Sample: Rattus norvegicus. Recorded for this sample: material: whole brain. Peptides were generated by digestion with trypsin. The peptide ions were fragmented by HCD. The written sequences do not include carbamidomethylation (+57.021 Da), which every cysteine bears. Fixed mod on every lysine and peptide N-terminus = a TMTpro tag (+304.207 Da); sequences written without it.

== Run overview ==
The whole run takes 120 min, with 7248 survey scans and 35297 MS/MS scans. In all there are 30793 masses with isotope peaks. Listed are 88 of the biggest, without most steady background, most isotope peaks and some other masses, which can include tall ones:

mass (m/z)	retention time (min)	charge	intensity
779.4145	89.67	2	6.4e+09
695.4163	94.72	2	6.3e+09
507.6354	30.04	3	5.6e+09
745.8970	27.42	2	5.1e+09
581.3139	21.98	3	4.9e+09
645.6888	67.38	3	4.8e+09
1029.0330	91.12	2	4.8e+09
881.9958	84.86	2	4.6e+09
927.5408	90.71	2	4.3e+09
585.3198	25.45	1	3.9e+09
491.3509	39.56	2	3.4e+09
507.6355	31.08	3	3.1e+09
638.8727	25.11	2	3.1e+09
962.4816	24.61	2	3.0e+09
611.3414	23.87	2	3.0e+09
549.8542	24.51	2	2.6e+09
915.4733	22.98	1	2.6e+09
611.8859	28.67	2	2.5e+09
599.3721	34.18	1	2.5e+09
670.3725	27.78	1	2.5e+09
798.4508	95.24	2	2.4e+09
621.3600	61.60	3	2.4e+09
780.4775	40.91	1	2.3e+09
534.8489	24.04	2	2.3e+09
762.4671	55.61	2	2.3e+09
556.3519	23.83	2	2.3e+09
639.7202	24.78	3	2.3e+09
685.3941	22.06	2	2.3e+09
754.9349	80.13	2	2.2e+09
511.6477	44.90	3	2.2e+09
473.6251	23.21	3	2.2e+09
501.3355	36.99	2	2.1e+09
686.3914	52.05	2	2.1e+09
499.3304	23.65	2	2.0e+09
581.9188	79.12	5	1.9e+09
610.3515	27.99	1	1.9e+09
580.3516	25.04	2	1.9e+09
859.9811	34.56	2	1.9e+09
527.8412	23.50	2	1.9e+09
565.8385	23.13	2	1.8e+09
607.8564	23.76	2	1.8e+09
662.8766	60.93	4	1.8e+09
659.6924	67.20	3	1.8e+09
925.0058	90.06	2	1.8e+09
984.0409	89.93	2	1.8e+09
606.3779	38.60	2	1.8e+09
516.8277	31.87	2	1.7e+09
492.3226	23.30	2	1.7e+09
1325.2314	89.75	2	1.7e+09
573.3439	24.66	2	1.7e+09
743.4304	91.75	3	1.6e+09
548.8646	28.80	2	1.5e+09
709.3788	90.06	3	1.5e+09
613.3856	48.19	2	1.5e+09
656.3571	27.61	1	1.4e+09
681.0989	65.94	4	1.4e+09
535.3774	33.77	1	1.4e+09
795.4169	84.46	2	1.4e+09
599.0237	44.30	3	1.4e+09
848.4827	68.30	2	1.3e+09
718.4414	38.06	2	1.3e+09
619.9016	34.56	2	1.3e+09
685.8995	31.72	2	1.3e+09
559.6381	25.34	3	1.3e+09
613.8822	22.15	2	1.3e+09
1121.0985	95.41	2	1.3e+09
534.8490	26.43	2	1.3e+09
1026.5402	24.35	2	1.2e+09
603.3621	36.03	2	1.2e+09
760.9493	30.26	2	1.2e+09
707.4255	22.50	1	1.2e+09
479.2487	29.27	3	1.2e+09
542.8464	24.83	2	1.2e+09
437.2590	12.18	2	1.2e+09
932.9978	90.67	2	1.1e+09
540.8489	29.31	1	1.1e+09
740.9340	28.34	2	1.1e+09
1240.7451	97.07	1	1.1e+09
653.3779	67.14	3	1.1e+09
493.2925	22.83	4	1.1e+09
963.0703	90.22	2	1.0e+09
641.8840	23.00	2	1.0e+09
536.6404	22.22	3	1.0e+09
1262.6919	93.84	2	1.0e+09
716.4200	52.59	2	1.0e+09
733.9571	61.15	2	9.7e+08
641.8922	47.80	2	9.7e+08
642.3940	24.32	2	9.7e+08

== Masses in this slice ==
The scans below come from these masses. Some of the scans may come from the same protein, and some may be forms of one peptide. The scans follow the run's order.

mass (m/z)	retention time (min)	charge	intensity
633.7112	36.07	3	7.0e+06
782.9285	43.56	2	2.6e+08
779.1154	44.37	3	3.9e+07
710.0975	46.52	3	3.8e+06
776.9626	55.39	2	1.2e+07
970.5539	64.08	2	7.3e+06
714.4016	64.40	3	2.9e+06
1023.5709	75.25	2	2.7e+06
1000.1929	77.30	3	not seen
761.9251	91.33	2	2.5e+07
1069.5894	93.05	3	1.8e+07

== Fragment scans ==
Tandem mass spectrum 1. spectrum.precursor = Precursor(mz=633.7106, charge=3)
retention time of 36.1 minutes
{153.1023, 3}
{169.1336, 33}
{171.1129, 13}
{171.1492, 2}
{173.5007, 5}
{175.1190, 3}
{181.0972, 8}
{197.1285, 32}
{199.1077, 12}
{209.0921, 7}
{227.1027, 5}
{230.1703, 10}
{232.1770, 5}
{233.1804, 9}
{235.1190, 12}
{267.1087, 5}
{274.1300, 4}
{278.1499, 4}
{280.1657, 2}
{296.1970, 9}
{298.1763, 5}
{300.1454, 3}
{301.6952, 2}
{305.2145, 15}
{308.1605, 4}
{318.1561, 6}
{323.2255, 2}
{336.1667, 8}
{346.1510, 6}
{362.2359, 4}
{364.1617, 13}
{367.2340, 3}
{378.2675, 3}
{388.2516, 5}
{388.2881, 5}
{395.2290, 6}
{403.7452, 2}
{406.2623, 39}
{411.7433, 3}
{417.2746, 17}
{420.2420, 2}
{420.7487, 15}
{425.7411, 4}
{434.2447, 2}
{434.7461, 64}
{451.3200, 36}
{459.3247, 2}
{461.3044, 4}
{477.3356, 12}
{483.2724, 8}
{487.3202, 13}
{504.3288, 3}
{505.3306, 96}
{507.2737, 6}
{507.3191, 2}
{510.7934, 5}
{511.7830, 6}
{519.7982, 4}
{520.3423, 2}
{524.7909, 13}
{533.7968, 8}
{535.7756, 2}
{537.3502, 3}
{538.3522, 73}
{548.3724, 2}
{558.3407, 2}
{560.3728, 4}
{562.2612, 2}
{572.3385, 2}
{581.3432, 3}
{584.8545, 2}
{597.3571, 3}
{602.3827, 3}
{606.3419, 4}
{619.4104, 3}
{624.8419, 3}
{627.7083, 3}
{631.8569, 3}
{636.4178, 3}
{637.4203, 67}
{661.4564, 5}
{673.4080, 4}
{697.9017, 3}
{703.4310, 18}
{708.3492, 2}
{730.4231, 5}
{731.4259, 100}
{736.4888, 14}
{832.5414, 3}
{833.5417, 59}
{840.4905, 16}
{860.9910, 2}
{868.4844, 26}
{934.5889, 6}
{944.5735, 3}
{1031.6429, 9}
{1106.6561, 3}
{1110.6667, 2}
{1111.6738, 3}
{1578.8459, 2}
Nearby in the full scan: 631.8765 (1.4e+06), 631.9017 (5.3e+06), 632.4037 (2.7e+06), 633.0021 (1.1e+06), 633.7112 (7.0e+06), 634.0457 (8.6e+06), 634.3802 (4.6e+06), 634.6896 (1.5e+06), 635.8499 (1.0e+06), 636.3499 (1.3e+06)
Best candidate: TVPEHPTPVVSK - secure
Source protein: Inward rectifier potassium channel 13 (Kcnj13, O70617)
Assigned peaks:
ion	m/z
int(VP-CO)	169.1336
int(PT-CO)	171.1129
int(PT-H2O)	181.0972
int(VP)	197.1285
int(PT)	199.1077
int(PE-H2O)	209.0921
int(PE)	227.1027
int(HP)	235.1190
int(EH)	267.1087
int(TPV-H2O)	280.1657
int(PVV)	296.1970
int(TPV)	298.1763
whole tag	305.2145
int(HPT-H2O)	318.1561
int(HPT)	336.1667
int(PEH-H2O)	346.1510
int(PEH)	364.1617
a1	378.2675
int(PTPV)	395.2290
b1	406.2623
y5^2	417.2746
b5-H2O^2	425.7411
b5^2	434.7461
y1	451.3200
a2	477.3356
b6^2	483.2724
b2-H2O	487.3202
b2	505.3306
y7-H2O^2	507.3191
y2-H2O	520.3423
b7-H2O^2	524.7909
b7^2	533.7968
y2	538.3522
int(PEHPT)	562.2612
y8^2	584.8545
b3	602.3827
y3-H2O	619.4104
p-H2O^3	627.7083
b9^2	631.8569
y3	637.4203
y10^2	697.9017
a4	703.4310
b4	731.4259
y4	736.4888
y5	833.5417
a5	840.4905
b5	868.4844
y6	934.5889
y7	1031.6429

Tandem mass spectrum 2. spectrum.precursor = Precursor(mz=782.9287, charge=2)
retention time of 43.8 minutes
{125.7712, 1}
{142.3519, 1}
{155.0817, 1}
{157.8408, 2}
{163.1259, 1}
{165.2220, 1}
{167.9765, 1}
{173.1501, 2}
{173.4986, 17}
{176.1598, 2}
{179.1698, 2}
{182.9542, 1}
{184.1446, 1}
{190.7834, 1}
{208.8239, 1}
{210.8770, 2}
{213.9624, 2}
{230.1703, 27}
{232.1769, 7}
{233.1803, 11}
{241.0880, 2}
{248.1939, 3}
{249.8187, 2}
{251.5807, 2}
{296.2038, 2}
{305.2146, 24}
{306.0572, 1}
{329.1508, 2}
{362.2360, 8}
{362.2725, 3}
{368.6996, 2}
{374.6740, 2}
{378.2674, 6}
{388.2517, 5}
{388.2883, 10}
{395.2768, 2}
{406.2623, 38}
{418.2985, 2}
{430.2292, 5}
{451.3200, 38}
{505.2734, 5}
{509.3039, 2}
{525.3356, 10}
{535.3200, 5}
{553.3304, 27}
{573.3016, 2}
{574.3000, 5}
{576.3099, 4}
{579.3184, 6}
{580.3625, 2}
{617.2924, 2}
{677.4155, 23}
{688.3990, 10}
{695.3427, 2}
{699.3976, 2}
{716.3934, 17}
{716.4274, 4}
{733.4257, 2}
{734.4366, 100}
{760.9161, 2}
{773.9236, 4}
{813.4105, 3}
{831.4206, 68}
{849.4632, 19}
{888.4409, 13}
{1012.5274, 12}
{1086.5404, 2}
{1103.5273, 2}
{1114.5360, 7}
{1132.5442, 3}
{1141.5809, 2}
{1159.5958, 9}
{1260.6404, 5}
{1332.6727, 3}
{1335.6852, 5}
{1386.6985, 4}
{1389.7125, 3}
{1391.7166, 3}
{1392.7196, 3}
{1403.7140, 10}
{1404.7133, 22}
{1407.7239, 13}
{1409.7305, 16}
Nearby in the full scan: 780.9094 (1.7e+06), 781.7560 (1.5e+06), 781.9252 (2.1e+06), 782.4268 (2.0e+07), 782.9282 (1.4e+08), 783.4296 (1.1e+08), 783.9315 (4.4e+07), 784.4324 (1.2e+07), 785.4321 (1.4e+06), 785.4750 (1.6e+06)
Best candidate: TFYDGPEK - secure
Source protein: NADH dehydrogenase [ubiquinone] 1 beta subcomplex subunit 5, mitochondrial (Ndufb5, D4A565)
Assigned peaks:
ion	m/z
int(GP)	155.0817
whole tag	305.2146
a1	378.2674
b1	406.2623
y1	451.3200
a2	525.3356
b2-H2O	535.3200
b2	553.3304
y2	580.3625
y3	677.4155
a3	688.3990
b3	716.3934
y4-H2O	716.4274
y4	734.4366
p-H2O^2	773.9236
b4-H2O	813.4105
b4	831.4206
y5	849.4632
b5	888.4409
y6	1012.5274
a7	1086.5404
b7	1114.5360
y7-H2O	1141.5809
y7	1159.5958

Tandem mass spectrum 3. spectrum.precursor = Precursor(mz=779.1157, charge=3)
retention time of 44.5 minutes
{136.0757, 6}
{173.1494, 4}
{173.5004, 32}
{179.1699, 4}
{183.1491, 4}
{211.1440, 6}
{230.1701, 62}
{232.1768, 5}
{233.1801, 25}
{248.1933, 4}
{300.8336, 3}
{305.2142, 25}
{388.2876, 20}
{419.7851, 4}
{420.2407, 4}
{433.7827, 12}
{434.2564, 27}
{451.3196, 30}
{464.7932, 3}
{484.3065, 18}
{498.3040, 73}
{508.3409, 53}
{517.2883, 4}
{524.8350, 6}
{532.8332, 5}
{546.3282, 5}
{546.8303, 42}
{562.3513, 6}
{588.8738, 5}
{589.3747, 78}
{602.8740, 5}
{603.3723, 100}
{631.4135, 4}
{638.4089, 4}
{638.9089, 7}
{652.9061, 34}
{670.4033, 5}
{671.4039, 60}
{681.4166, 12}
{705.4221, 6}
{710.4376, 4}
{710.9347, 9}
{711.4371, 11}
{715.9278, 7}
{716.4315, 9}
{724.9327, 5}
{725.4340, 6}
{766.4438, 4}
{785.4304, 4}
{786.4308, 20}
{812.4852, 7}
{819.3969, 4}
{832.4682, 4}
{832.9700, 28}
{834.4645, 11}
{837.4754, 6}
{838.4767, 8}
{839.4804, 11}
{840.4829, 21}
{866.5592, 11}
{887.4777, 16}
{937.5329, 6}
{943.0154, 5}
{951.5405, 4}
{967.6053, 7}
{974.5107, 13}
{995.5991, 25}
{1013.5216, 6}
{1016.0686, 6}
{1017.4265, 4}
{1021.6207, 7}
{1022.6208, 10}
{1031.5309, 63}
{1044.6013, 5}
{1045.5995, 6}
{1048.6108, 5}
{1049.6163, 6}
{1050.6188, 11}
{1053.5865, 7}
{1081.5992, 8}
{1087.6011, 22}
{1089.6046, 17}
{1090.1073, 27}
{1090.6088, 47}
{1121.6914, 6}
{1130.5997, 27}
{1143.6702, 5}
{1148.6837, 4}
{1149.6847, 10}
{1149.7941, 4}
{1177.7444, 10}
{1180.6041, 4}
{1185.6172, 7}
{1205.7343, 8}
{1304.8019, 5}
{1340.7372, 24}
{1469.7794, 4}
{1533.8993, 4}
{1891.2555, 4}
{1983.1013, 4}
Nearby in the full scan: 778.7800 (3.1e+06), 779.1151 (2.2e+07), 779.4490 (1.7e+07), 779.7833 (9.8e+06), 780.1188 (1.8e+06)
Best candidate: EKEPIVGSTDYGK - secure
Source protein: Spectrin alpha chain, non-erythrocytic 1 (Sptan1, P16086)
Assigned peaks:
ion	m/z
immonium Y	136.0757
int(PI-CO)	183.1491
int(PI)	211.1440
whole tag	305.2142
b2^2	433.7827
b1	434.2564
y1	451.3196
b3^2	498.3040
y2	508.3409
b4^2	546.8303
int(KE)	562.3513
b5^2	603.3723
b6^2	652.9061
y3	671.4039
b7^2	681.4166
b8-H2O^2	715.9278
b8-H2O^2 iso1	716.4315
b8^2	724.9327
b8^2 iso1	725.4340
b9-H2O^2	766.4438
y4	786.4308
b10^2	832.9700
b2	866.5592
y5	887.4777
b12^2	943.0154
y12^2	951.5405
a3	967.6053
y6	974.5107
b3	995.5991
y7-H2O	1013.5216
y7	1031.5309
y8	1130.5997
a5	1177.7444
b5	1205.7343
b6	1304.8019
y10	1340.7372
y11	1469.7794

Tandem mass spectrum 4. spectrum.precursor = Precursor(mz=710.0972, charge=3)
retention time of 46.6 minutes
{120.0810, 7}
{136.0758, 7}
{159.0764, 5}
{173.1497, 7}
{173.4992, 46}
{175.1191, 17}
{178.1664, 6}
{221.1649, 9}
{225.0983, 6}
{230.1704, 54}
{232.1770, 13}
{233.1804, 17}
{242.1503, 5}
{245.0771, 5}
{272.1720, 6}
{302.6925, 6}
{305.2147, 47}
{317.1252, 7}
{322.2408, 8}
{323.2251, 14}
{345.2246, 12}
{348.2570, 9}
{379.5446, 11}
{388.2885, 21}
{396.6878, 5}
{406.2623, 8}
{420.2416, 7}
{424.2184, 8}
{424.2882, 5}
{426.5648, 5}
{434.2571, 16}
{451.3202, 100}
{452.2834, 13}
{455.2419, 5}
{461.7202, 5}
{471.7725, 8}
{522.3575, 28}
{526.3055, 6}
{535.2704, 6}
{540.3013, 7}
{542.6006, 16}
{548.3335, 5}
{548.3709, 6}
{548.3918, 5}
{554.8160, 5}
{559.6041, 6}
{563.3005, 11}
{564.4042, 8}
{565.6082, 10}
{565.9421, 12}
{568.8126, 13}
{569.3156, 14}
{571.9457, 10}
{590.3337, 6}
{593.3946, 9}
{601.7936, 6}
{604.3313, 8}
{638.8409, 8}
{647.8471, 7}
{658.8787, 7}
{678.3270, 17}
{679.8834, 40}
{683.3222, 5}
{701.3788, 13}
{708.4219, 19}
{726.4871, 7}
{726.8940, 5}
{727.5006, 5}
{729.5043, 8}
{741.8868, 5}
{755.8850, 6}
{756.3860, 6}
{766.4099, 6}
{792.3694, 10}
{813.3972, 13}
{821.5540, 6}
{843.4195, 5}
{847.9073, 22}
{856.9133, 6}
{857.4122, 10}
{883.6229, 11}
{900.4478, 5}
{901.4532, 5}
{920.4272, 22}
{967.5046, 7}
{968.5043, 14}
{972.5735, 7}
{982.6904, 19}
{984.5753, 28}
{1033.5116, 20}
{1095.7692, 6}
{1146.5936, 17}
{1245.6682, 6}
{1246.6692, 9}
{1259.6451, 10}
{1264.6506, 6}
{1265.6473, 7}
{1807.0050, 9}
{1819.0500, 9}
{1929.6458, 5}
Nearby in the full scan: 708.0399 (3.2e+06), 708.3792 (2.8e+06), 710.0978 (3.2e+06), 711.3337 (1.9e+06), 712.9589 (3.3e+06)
Best candidate: EEDNQLIVKK - secure
Source protein: CD82 antigen (Cd82, O70352)
Assigned peaks:
ion	m/z
whole tag	305.2147
a1	406.2623
b1	434.2571
y1	451.3202
y4^2	548.3918
b2	563.3005
b3	678.3270
b4	792.3694
y2	883.6229
b5	920.4272
y3	982.6904
b6	1033.5116
y4	1095.7692
b7	1146.5936
b8	1245.6682

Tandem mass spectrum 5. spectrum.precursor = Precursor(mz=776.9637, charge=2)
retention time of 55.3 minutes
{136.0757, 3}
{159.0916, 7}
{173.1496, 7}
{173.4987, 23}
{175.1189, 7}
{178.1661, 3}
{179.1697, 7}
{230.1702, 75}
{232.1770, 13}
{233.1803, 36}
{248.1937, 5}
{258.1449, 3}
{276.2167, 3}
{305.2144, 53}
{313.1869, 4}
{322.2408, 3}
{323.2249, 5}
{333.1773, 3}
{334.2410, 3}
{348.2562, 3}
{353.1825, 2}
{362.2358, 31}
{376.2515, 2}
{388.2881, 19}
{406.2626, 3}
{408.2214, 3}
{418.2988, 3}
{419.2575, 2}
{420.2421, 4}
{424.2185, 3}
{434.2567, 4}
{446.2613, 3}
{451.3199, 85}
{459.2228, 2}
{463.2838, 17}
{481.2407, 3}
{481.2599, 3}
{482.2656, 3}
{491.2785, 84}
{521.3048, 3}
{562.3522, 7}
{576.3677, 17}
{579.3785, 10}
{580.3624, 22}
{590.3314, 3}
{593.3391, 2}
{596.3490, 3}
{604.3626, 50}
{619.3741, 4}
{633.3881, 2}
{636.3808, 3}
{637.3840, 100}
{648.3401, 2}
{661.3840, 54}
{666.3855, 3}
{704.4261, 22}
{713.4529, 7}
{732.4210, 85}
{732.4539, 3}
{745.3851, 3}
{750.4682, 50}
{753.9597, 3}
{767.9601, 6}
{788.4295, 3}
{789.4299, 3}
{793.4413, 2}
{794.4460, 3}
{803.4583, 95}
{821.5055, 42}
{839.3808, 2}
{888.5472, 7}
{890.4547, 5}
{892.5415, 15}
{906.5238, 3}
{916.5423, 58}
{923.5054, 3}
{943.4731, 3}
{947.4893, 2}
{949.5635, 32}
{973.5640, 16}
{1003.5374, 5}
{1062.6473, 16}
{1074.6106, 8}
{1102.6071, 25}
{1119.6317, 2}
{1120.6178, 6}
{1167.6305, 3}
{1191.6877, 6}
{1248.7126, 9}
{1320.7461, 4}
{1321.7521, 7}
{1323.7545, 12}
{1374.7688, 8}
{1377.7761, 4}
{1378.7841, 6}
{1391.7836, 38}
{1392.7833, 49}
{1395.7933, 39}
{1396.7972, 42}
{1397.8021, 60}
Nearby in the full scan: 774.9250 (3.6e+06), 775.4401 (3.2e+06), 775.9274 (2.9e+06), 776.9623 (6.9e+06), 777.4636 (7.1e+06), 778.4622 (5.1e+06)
Best candidate: GELGAALGEK - secure
Source protein: A-kinase anchoring protein 9 (Akap9, A0A0G2K548)
Assigned peaks:
ion	m/z
whole tag	305.2144
int(LGAA)	313.1869
a1	334.2410
b1	362.2358
y1	451.3199
a2	463.2838
b2	491.2785
y2-H2O	562.3522
a3	576.3677
y2	580.3624
y9^2	596.3490
b3	604.3626
y3-H2O	619.3741
a4	633.3881
y3	637.3840
b4	661.3840
a5	704.4261
b5	732.4210
y4-H2O	732.4539
y4	750.4682
p-H2O^2	767.9601
b6	803.4583
y5	821.5055
a7	888.5472
y6	892.5415
b7	916.5423
y7	949.5635
b8	973.5640
y8	1062.6473
a9	1074.6106
b9	1102.6071
y9	1191.6877

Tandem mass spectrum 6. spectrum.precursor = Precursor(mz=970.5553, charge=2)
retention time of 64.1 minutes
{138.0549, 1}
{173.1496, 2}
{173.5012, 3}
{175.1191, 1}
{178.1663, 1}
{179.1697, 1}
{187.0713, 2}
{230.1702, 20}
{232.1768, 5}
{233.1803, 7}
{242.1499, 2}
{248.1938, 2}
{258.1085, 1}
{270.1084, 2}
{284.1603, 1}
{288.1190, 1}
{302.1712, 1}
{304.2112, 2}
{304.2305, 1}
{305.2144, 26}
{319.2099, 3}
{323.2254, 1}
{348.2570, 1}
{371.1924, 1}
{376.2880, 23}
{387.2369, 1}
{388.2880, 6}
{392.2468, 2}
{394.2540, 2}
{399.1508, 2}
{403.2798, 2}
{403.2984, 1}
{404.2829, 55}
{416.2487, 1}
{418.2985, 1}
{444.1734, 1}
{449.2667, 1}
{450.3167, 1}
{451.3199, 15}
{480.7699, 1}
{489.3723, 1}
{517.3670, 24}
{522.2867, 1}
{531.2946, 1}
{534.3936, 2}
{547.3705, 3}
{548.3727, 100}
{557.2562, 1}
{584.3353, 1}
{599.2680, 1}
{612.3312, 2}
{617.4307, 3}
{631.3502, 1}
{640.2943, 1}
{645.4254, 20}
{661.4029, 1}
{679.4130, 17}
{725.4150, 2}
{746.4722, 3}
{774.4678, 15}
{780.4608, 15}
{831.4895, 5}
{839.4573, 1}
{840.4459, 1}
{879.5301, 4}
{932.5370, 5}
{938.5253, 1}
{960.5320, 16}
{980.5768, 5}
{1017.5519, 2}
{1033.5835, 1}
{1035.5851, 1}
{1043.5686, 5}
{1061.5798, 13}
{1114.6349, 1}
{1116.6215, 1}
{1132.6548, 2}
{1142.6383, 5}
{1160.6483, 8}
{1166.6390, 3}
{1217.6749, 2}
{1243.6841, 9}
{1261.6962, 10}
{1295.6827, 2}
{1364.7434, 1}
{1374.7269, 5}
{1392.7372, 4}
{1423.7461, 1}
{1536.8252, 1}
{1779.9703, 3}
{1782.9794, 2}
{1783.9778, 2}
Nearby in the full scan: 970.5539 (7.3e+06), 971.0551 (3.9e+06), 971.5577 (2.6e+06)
Best candidate: VLQEGETVTMPK - secure
Source protein: Glutathione hydrolase 1 proenzyme (Ggt1, P07314)
Assigned peaks:
ion	m/z
int(EG)	187.0713
int(LQ)	242.1499
int(QE)	258.1085
int(GET-H2O)	270.1084
int(TVT-H2O)	284.1603
int(GET)	288.1190
int(TVT)	302.1712
whole tag	305.2144
int(LQE)	371.1924
a1	376.2880
b1	404.2829
int(QEGE)	444.1734
y1	451.3199
a2	489.3723
b2	517.3670
y2	548.3727
a3	617.4307
b3	645.4254
y3-H2O	661.4029
y3	679.4130
a4	746.4722
b4	774.4678
y4	780.4608
b5	831.4895
y5	879.5301
a6	932.5370
b6	960.5320
y6	980.5768
a7	1033.5835
b7-H2O	1043.5686
b7	1061.5798
a8	1132.6548
b8-H2O	1142.6383
b8	1160.6483
y8	1166.6390
b9-H2O	1243.6841
b9	1261.6962
y9	1295.6827
a10	1364.7434
b10-H2O	1374.7269
b10	1392.7372
y10	1423.7461
y11	1536.8252

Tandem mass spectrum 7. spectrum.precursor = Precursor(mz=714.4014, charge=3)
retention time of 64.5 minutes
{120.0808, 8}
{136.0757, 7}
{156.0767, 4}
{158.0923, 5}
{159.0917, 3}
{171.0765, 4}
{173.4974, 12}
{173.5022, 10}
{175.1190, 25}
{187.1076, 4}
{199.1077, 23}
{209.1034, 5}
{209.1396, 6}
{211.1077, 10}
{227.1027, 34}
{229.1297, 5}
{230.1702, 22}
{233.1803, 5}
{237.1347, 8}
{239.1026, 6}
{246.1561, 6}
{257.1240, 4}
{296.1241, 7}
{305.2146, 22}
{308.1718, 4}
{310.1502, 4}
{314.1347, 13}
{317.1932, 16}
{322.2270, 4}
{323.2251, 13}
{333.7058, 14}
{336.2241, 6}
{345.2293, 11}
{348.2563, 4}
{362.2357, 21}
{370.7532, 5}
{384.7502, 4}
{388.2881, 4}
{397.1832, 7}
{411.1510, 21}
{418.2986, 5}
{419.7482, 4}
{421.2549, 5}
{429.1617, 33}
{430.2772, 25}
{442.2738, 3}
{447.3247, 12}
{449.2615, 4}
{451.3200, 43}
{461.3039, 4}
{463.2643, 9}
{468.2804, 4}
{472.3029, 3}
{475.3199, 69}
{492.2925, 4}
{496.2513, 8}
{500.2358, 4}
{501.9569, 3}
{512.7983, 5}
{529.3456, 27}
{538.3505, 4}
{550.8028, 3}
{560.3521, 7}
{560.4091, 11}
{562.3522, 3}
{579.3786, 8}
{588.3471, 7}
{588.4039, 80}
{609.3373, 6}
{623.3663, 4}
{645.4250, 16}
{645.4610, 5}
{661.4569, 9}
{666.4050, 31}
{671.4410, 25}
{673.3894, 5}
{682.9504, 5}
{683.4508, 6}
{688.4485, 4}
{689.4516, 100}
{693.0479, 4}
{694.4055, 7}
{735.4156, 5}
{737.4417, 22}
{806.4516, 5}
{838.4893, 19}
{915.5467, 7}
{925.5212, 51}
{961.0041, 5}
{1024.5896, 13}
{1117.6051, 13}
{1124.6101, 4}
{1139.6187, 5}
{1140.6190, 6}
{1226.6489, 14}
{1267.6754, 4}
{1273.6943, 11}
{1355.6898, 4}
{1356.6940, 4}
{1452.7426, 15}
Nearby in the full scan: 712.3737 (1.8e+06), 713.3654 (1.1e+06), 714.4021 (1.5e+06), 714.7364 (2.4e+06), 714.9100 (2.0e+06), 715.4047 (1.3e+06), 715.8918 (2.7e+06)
Best candidate: GLLTPESDVSTAHVLAAR - secure
Source protein: Family with sequence similarity 98, member C (Fam98c, F1LQ27)
Assigned peaks:
ion	m/z
y1-NH3	158.0923
y1	175.1190
int(VS)	187.1076
int(TP)	199.1077
int(AH)	209.1034
int(HV-CO)	209.1396
int(PE)	227.1027
y2-NH3	229.1297
int(HV)	237.1347
y2	246.1561
int(PES-H2O)	296.1241
whole tag	305.2146
int(AHV)	308.1718
int(TAH)	310.1502
int(PES)	314.1347
y3	317.1932
y6^2	333.7058
b1	362.2357
int(STAH)	397.1832
y8^2	419.7482
int(AHVL)	421.2549
int(PESD)	429.1617
y4	430.2772
a2	447.3247
y9^2	463.2643
b2	475.3199
y10^2	512.7983
y5	529.3456
a3	560.4091
b3	588.4039
a4	661.4569
y6	666.4050
b4-H2O	671.4410
b4	689.4516
y7	737.4417
y8	838.4893
b6	915.5467
y9	925.5212
y10	1024.5896
b8	1117.6051
y11	1139.6187
y11 iso1	1140.6190
y12	1226.6489
y13	1355.6898
y13 iso1	1356.6940
y14	1452.7426

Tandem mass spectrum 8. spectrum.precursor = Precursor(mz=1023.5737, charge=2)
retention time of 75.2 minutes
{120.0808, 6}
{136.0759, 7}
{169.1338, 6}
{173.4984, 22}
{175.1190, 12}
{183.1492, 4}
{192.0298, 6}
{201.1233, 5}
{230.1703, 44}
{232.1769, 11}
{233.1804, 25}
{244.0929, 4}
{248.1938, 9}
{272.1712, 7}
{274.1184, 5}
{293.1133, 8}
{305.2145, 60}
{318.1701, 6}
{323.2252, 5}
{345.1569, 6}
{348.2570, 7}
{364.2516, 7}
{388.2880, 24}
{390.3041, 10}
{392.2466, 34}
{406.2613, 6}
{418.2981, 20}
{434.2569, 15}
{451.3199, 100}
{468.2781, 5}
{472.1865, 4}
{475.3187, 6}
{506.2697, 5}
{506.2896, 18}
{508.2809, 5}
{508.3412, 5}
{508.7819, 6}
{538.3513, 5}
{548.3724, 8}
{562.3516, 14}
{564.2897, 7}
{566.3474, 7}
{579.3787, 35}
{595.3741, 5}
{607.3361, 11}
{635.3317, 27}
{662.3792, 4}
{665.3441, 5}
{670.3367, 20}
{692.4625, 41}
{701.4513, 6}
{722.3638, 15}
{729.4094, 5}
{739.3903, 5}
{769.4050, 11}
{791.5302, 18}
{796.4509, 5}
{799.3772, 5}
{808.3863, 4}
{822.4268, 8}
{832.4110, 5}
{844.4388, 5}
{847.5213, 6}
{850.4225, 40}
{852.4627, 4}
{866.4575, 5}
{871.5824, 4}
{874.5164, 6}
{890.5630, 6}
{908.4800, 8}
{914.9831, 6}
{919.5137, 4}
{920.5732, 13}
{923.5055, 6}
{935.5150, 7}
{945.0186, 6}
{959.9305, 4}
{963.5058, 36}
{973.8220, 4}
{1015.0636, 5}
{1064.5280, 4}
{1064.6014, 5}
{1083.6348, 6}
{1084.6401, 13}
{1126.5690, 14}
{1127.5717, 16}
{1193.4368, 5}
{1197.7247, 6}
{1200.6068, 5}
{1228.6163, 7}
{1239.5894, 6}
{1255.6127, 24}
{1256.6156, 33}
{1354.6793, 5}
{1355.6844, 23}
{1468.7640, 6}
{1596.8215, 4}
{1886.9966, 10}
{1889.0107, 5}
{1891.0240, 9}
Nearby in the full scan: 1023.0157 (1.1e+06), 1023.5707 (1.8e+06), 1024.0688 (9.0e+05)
Best candidate: SNESQLYEVLQK - secure
Source protein: Poly (ADP-ribose) polymerase family, member 9 (Parp9, A0A8I6AD67)
Assigned peaks:
ion	m/z
immonium Y	136.0759
whole tag	305.2145
a1	364.2516
b1	392.2466
y1	451.3199
b2	506.2896
y2-NH3	562.3516
y2	579.3787
a3	607.3361
b3	635.3317
y3	692.4625
b4	722.3638
y4	791.5302
a5	822.4268
b5-H2O	832.4110
b5	850.4225
y5	920.5732
a6	935.5150
b6	963.5058
p-NH3^2	1015.0636
y6	1083.6348
b7	1126.5690
b7 iso1	1127.5717
b8	1255.6127
b8 iso1	1256.6156
b9	1354.6793

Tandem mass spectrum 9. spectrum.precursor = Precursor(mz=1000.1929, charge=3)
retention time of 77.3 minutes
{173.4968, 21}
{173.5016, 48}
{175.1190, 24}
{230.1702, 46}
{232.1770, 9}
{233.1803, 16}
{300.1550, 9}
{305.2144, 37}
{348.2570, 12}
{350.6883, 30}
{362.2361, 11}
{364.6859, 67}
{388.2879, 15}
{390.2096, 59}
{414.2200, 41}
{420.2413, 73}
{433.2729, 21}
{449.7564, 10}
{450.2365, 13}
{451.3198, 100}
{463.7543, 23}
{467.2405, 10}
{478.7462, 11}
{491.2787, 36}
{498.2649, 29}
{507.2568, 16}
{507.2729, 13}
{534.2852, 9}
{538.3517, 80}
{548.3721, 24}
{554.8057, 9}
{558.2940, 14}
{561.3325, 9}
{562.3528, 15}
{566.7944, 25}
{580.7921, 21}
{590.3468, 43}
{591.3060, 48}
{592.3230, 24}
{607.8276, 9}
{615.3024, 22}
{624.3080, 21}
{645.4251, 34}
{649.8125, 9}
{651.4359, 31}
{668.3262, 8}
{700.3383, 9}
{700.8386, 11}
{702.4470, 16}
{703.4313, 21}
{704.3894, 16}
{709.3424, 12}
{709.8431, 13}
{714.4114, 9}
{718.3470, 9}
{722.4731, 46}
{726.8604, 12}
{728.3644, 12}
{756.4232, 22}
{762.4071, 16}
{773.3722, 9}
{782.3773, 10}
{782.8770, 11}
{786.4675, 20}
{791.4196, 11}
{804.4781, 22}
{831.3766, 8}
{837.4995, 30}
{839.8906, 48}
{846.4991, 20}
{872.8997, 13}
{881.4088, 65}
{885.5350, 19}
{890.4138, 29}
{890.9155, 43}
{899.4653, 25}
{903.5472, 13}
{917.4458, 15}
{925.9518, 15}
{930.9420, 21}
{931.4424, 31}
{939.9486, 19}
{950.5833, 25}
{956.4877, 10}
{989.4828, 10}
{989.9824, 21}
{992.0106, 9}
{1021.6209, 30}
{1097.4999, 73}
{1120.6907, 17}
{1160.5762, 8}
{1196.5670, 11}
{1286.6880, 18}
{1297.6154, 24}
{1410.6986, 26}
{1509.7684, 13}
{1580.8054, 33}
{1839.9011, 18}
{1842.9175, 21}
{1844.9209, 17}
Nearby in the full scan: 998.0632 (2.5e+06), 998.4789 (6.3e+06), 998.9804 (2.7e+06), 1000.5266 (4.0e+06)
Best candidate: QQNSHGGFSSTQDTVVALDALSK - secure
Source protein: Murinoglobulin-1 (Mug1, Q03626) (or a close relative)
Assigned peaks:
ion	m/z
int(ALD)	300.1550
whole tag	305.2144
b1	433.2729
b5^2	450.2365
y1	451.3198
b6^2	478.7462
b7^2	507.2568
y2	538.3517
b2	561.3325
b8^2	580.7921
b9-H2O^2	615.3024
b9^2	624.3080
y3	651.4359
b11-H2O^2	709.3424
b11-H2O^2 iso1	709.8431
b11^2	718.3470
y4	722.4731
b4	762.4071
b12-H2O^2	773.3722
b12^2	782.3773
b12^2 iso1	782.8770
b13-NH3^2	831.3766
y5	837.4995
b13^2	839.8906
b14-H2O^2	881.4088
b14^2	890.4138
b14^2 iso1	890.9155
b5	899.4653
b15-H2O^2	930.9420
b15-NH3^2	931.4424
b15^2	939.9486
y6	950.5833
b6	956.4877
b16^2	989.4828
b16^2 iso1	989.9824
y7	1021.6209
y8	1120.6907
b8	1160.5762

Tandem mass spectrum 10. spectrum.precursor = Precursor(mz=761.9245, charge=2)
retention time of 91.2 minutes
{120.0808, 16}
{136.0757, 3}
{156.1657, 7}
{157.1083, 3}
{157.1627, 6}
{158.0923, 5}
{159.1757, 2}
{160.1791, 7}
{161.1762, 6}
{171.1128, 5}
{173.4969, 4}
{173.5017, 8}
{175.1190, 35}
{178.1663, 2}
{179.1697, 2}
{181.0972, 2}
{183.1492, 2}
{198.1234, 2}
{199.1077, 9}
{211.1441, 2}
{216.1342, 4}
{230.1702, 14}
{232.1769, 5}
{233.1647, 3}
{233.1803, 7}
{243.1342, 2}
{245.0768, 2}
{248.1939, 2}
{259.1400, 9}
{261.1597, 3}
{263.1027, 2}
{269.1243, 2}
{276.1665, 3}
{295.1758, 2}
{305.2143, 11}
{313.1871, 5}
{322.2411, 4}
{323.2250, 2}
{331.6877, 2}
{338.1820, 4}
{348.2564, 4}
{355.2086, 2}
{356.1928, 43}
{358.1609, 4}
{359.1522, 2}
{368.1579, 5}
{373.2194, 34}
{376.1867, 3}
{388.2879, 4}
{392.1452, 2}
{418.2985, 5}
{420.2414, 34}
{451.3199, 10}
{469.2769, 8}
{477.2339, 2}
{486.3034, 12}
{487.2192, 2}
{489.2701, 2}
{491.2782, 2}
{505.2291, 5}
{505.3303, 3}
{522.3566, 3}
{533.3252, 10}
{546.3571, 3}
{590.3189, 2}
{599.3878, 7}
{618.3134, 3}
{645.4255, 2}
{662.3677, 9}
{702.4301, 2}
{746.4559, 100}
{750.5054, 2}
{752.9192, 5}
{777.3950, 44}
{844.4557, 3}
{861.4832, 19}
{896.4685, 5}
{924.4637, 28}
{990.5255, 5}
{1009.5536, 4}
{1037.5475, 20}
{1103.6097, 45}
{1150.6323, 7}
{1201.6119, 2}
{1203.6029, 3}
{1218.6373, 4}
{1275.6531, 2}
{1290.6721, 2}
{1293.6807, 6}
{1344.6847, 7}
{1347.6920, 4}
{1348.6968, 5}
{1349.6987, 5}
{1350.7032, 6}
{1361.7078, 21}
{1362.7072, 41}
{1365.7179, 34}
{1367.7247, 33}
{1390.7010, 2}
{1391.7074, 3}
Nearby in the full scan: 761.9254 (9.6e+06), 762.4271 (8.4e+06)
Best candidate: DIEDFLLPTR - secure
Source protein: Interleukin-1 receptor accessory protein-like 1 (Il1rapl1, P59824)
Assigned peaks:
ion	m/z
immonium F	120.0808
y1-H2O	157.1083
y1-NH3	158.0923
int(PT-CO)	171.1128
y1	175.1190
int(PT-H2O)	181.0972
int(LP-CO)	183.1492
int(PT)	199.1077
int(LP)	211.1441
int(FL-CO)	233.1647
int(IE)	243.1342
int(ED)	245.0768
y2-NH3	259.1400
int(FL)	261.1597
int(DF)	263.1027
y2	276.1665
whole tag	305.2143
y3-H2O	355.2086
y3-NH3	356.1928
int(IED)	358.1609
y3	373.2194
int(DFL)	376.1867
int(EDF)	392.1452
b1	420.2414
y4-NH3	469.2769
y4	486.3034
int(DFLL)	489.2701
int(IEDF)	505.2291
a2	505.3303
b2	533.3252
y5	599.3878
b3	662.3677
y6	746.4559
p-H2O^2	752.9192
b4	777.3950
y7-NH3	844.4557
y7	861.4832
a5	896.4685
b5	924.4637
y8	990.5255
a6	1009.5536
b6	1037.5475
y9	1103.6097
b7	1150.6323

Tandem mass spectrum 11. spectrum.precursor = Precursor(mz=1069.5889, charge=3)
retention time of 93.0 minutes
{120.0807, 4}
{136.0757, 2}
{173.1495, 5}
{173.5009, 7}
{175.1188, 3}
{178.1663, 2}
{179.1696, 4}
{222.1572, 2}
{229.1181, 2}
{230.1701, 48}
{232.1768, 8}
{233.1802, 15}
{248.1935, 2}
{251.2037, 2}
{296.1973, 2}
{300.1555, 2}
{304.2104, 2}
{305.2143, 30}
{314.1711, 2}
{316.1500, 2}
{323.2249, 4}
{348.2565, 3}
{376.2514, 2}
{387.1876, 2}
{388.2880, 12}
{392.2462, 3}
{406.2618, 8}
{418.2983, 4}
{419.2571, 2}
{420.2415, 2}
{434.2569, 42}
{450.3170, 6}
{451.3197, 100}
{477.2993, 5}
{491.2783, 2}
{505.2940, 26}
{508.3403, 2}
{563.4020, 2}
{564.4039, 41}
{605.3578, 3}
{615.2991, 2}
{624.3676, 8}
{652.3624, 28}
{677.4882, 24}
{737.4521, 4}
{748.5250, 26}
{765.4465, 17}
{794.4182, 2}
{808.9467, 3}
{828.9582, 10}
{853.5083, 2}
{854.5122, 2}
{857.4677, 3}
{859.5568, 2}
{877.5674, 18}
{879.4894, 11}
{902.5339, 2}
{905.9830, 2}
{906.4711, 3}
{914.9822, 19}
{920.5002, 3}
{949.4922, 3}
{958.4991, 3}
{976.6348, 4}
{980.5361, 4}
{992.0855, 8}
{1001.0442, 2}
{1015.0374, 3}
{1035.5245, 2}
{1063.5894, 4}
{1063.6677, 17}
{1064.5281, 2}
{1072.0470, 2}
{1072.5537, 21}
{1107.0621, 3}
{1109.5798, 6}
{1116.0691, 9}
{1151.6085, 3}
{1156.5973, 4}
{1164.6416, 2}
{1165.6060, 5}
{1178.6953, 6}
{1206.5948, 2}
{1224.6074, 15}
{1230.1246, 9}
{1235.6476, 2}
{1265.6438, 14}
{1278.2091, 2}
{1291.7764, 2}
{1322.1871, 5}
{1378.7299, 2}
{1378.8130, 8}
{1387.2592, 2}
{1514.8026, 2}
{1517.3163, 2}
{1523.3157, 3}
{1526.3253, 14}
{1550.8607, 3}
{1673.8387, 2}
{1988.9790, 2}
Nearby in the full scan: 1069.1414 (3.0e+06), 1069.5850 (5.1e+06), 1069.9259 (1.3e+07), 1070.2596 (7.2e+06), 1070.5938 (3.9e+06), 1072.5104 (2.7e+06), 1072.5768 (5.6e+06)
Best candidate: EAFLNTEDKGDSLDSVEALIK - secure
Source protein: Spectrin alpha chain, non-erythrocytic 1 (Sptan1, P16086)
Assigned peaks:
ion	m/z
immonium F	120.0807
int(LD)	229.1181
int(VEA)	300.1555
whole tag	305.2143
int(EAL)	314.1711
int(DSL)	316.1500
int(SVEA)	387.1876
a1	406.2618
b1	434.2569
y1	451.3197
a2	477.2993
b2	505.2940
y2	564.4039
int(DKG)	605.3578
a3	624.3676
b3	652.3624
y3	677.4882
a4	737.4521
y4	748.5250
b4	765.4465
b9^2	828.9582
b10^2	857.4677
y5-H2O	859.5568
y5	877.5674
b5	879.4894
b11-H2O^2	905.9830
b11-NH3^2	906.4711
b11^2	914.9822
b12-H2O^2	949.4922
b12^2	958.4991
y6	976.6348
b6	980.5361
y13^2	992.0855
b13^2	1015.0374
p-H2O^3	1063.5894
y7	1063.6677
b14^2	1072.5537
b15-H2O^2	1107.0621
b7	1109.5798
b15^2	1116.0691
b16-H2O^2	1156.5973
y16^2	1164.6416
b16^2	1165.6060
y8	1178.6953
b8-H2O	1206.5948
b8	1224.6074
b17^2	1230.1246
b18^2	1265.6438
y18^2	1278.2091
y9	1291.7764
b19^2	1322.1871
b20^2	1378.7299
y10	1378.8130
y20^2	1387.2592
y12	1550.8607

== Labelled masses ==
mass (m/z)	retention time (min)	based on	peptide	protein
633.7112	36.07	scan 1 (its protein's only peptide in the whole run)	TVPEHPTPVVSK	Kcnj13 (rests on one peptide)
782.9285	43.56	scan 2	TFYDGPEK	Ndufb5
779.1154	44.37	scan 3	EKEPIVGSTDYGK	Sptan1
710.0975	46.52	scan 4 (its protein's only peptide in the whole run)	EEDNQLIVKK	Cd82 (rests on one peptide)
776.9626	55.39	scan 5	GELGAALGEK	Akap9
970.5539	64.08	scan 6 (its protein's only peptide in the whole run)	VLQEGETVTMPK	Ggt1 (rests on one peptide)
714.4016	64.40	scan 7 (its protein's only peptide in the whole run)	GLLTPESDVSTAHVLAAR	Fam98c (rests on one peptide)
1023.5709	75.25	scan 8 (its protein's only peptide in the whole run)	SNESQLYEVLQK	Parp9 (rests on one peptide)
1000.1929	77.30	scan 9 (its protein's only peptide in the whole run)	QQNSHGGFSSTQDTVVALDALSK	Mug1 (or a close relative) (rests on one peptide)
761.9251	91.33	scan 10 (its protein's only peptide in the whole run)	DIEDFLLPTR	Il1rapl1 (rests on one peptide)
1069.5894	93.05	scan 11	EAFLNTEDKGDSLDSVEALIK	Sptan1

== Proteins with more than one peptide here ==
- Scans 3 and 11: 2 peptides of Spectrin alpha chain, non-erythrocytic 1 (Sptan1, P16086). These scans cover residues 908-920 and 1465-1485 of its 2472 residues.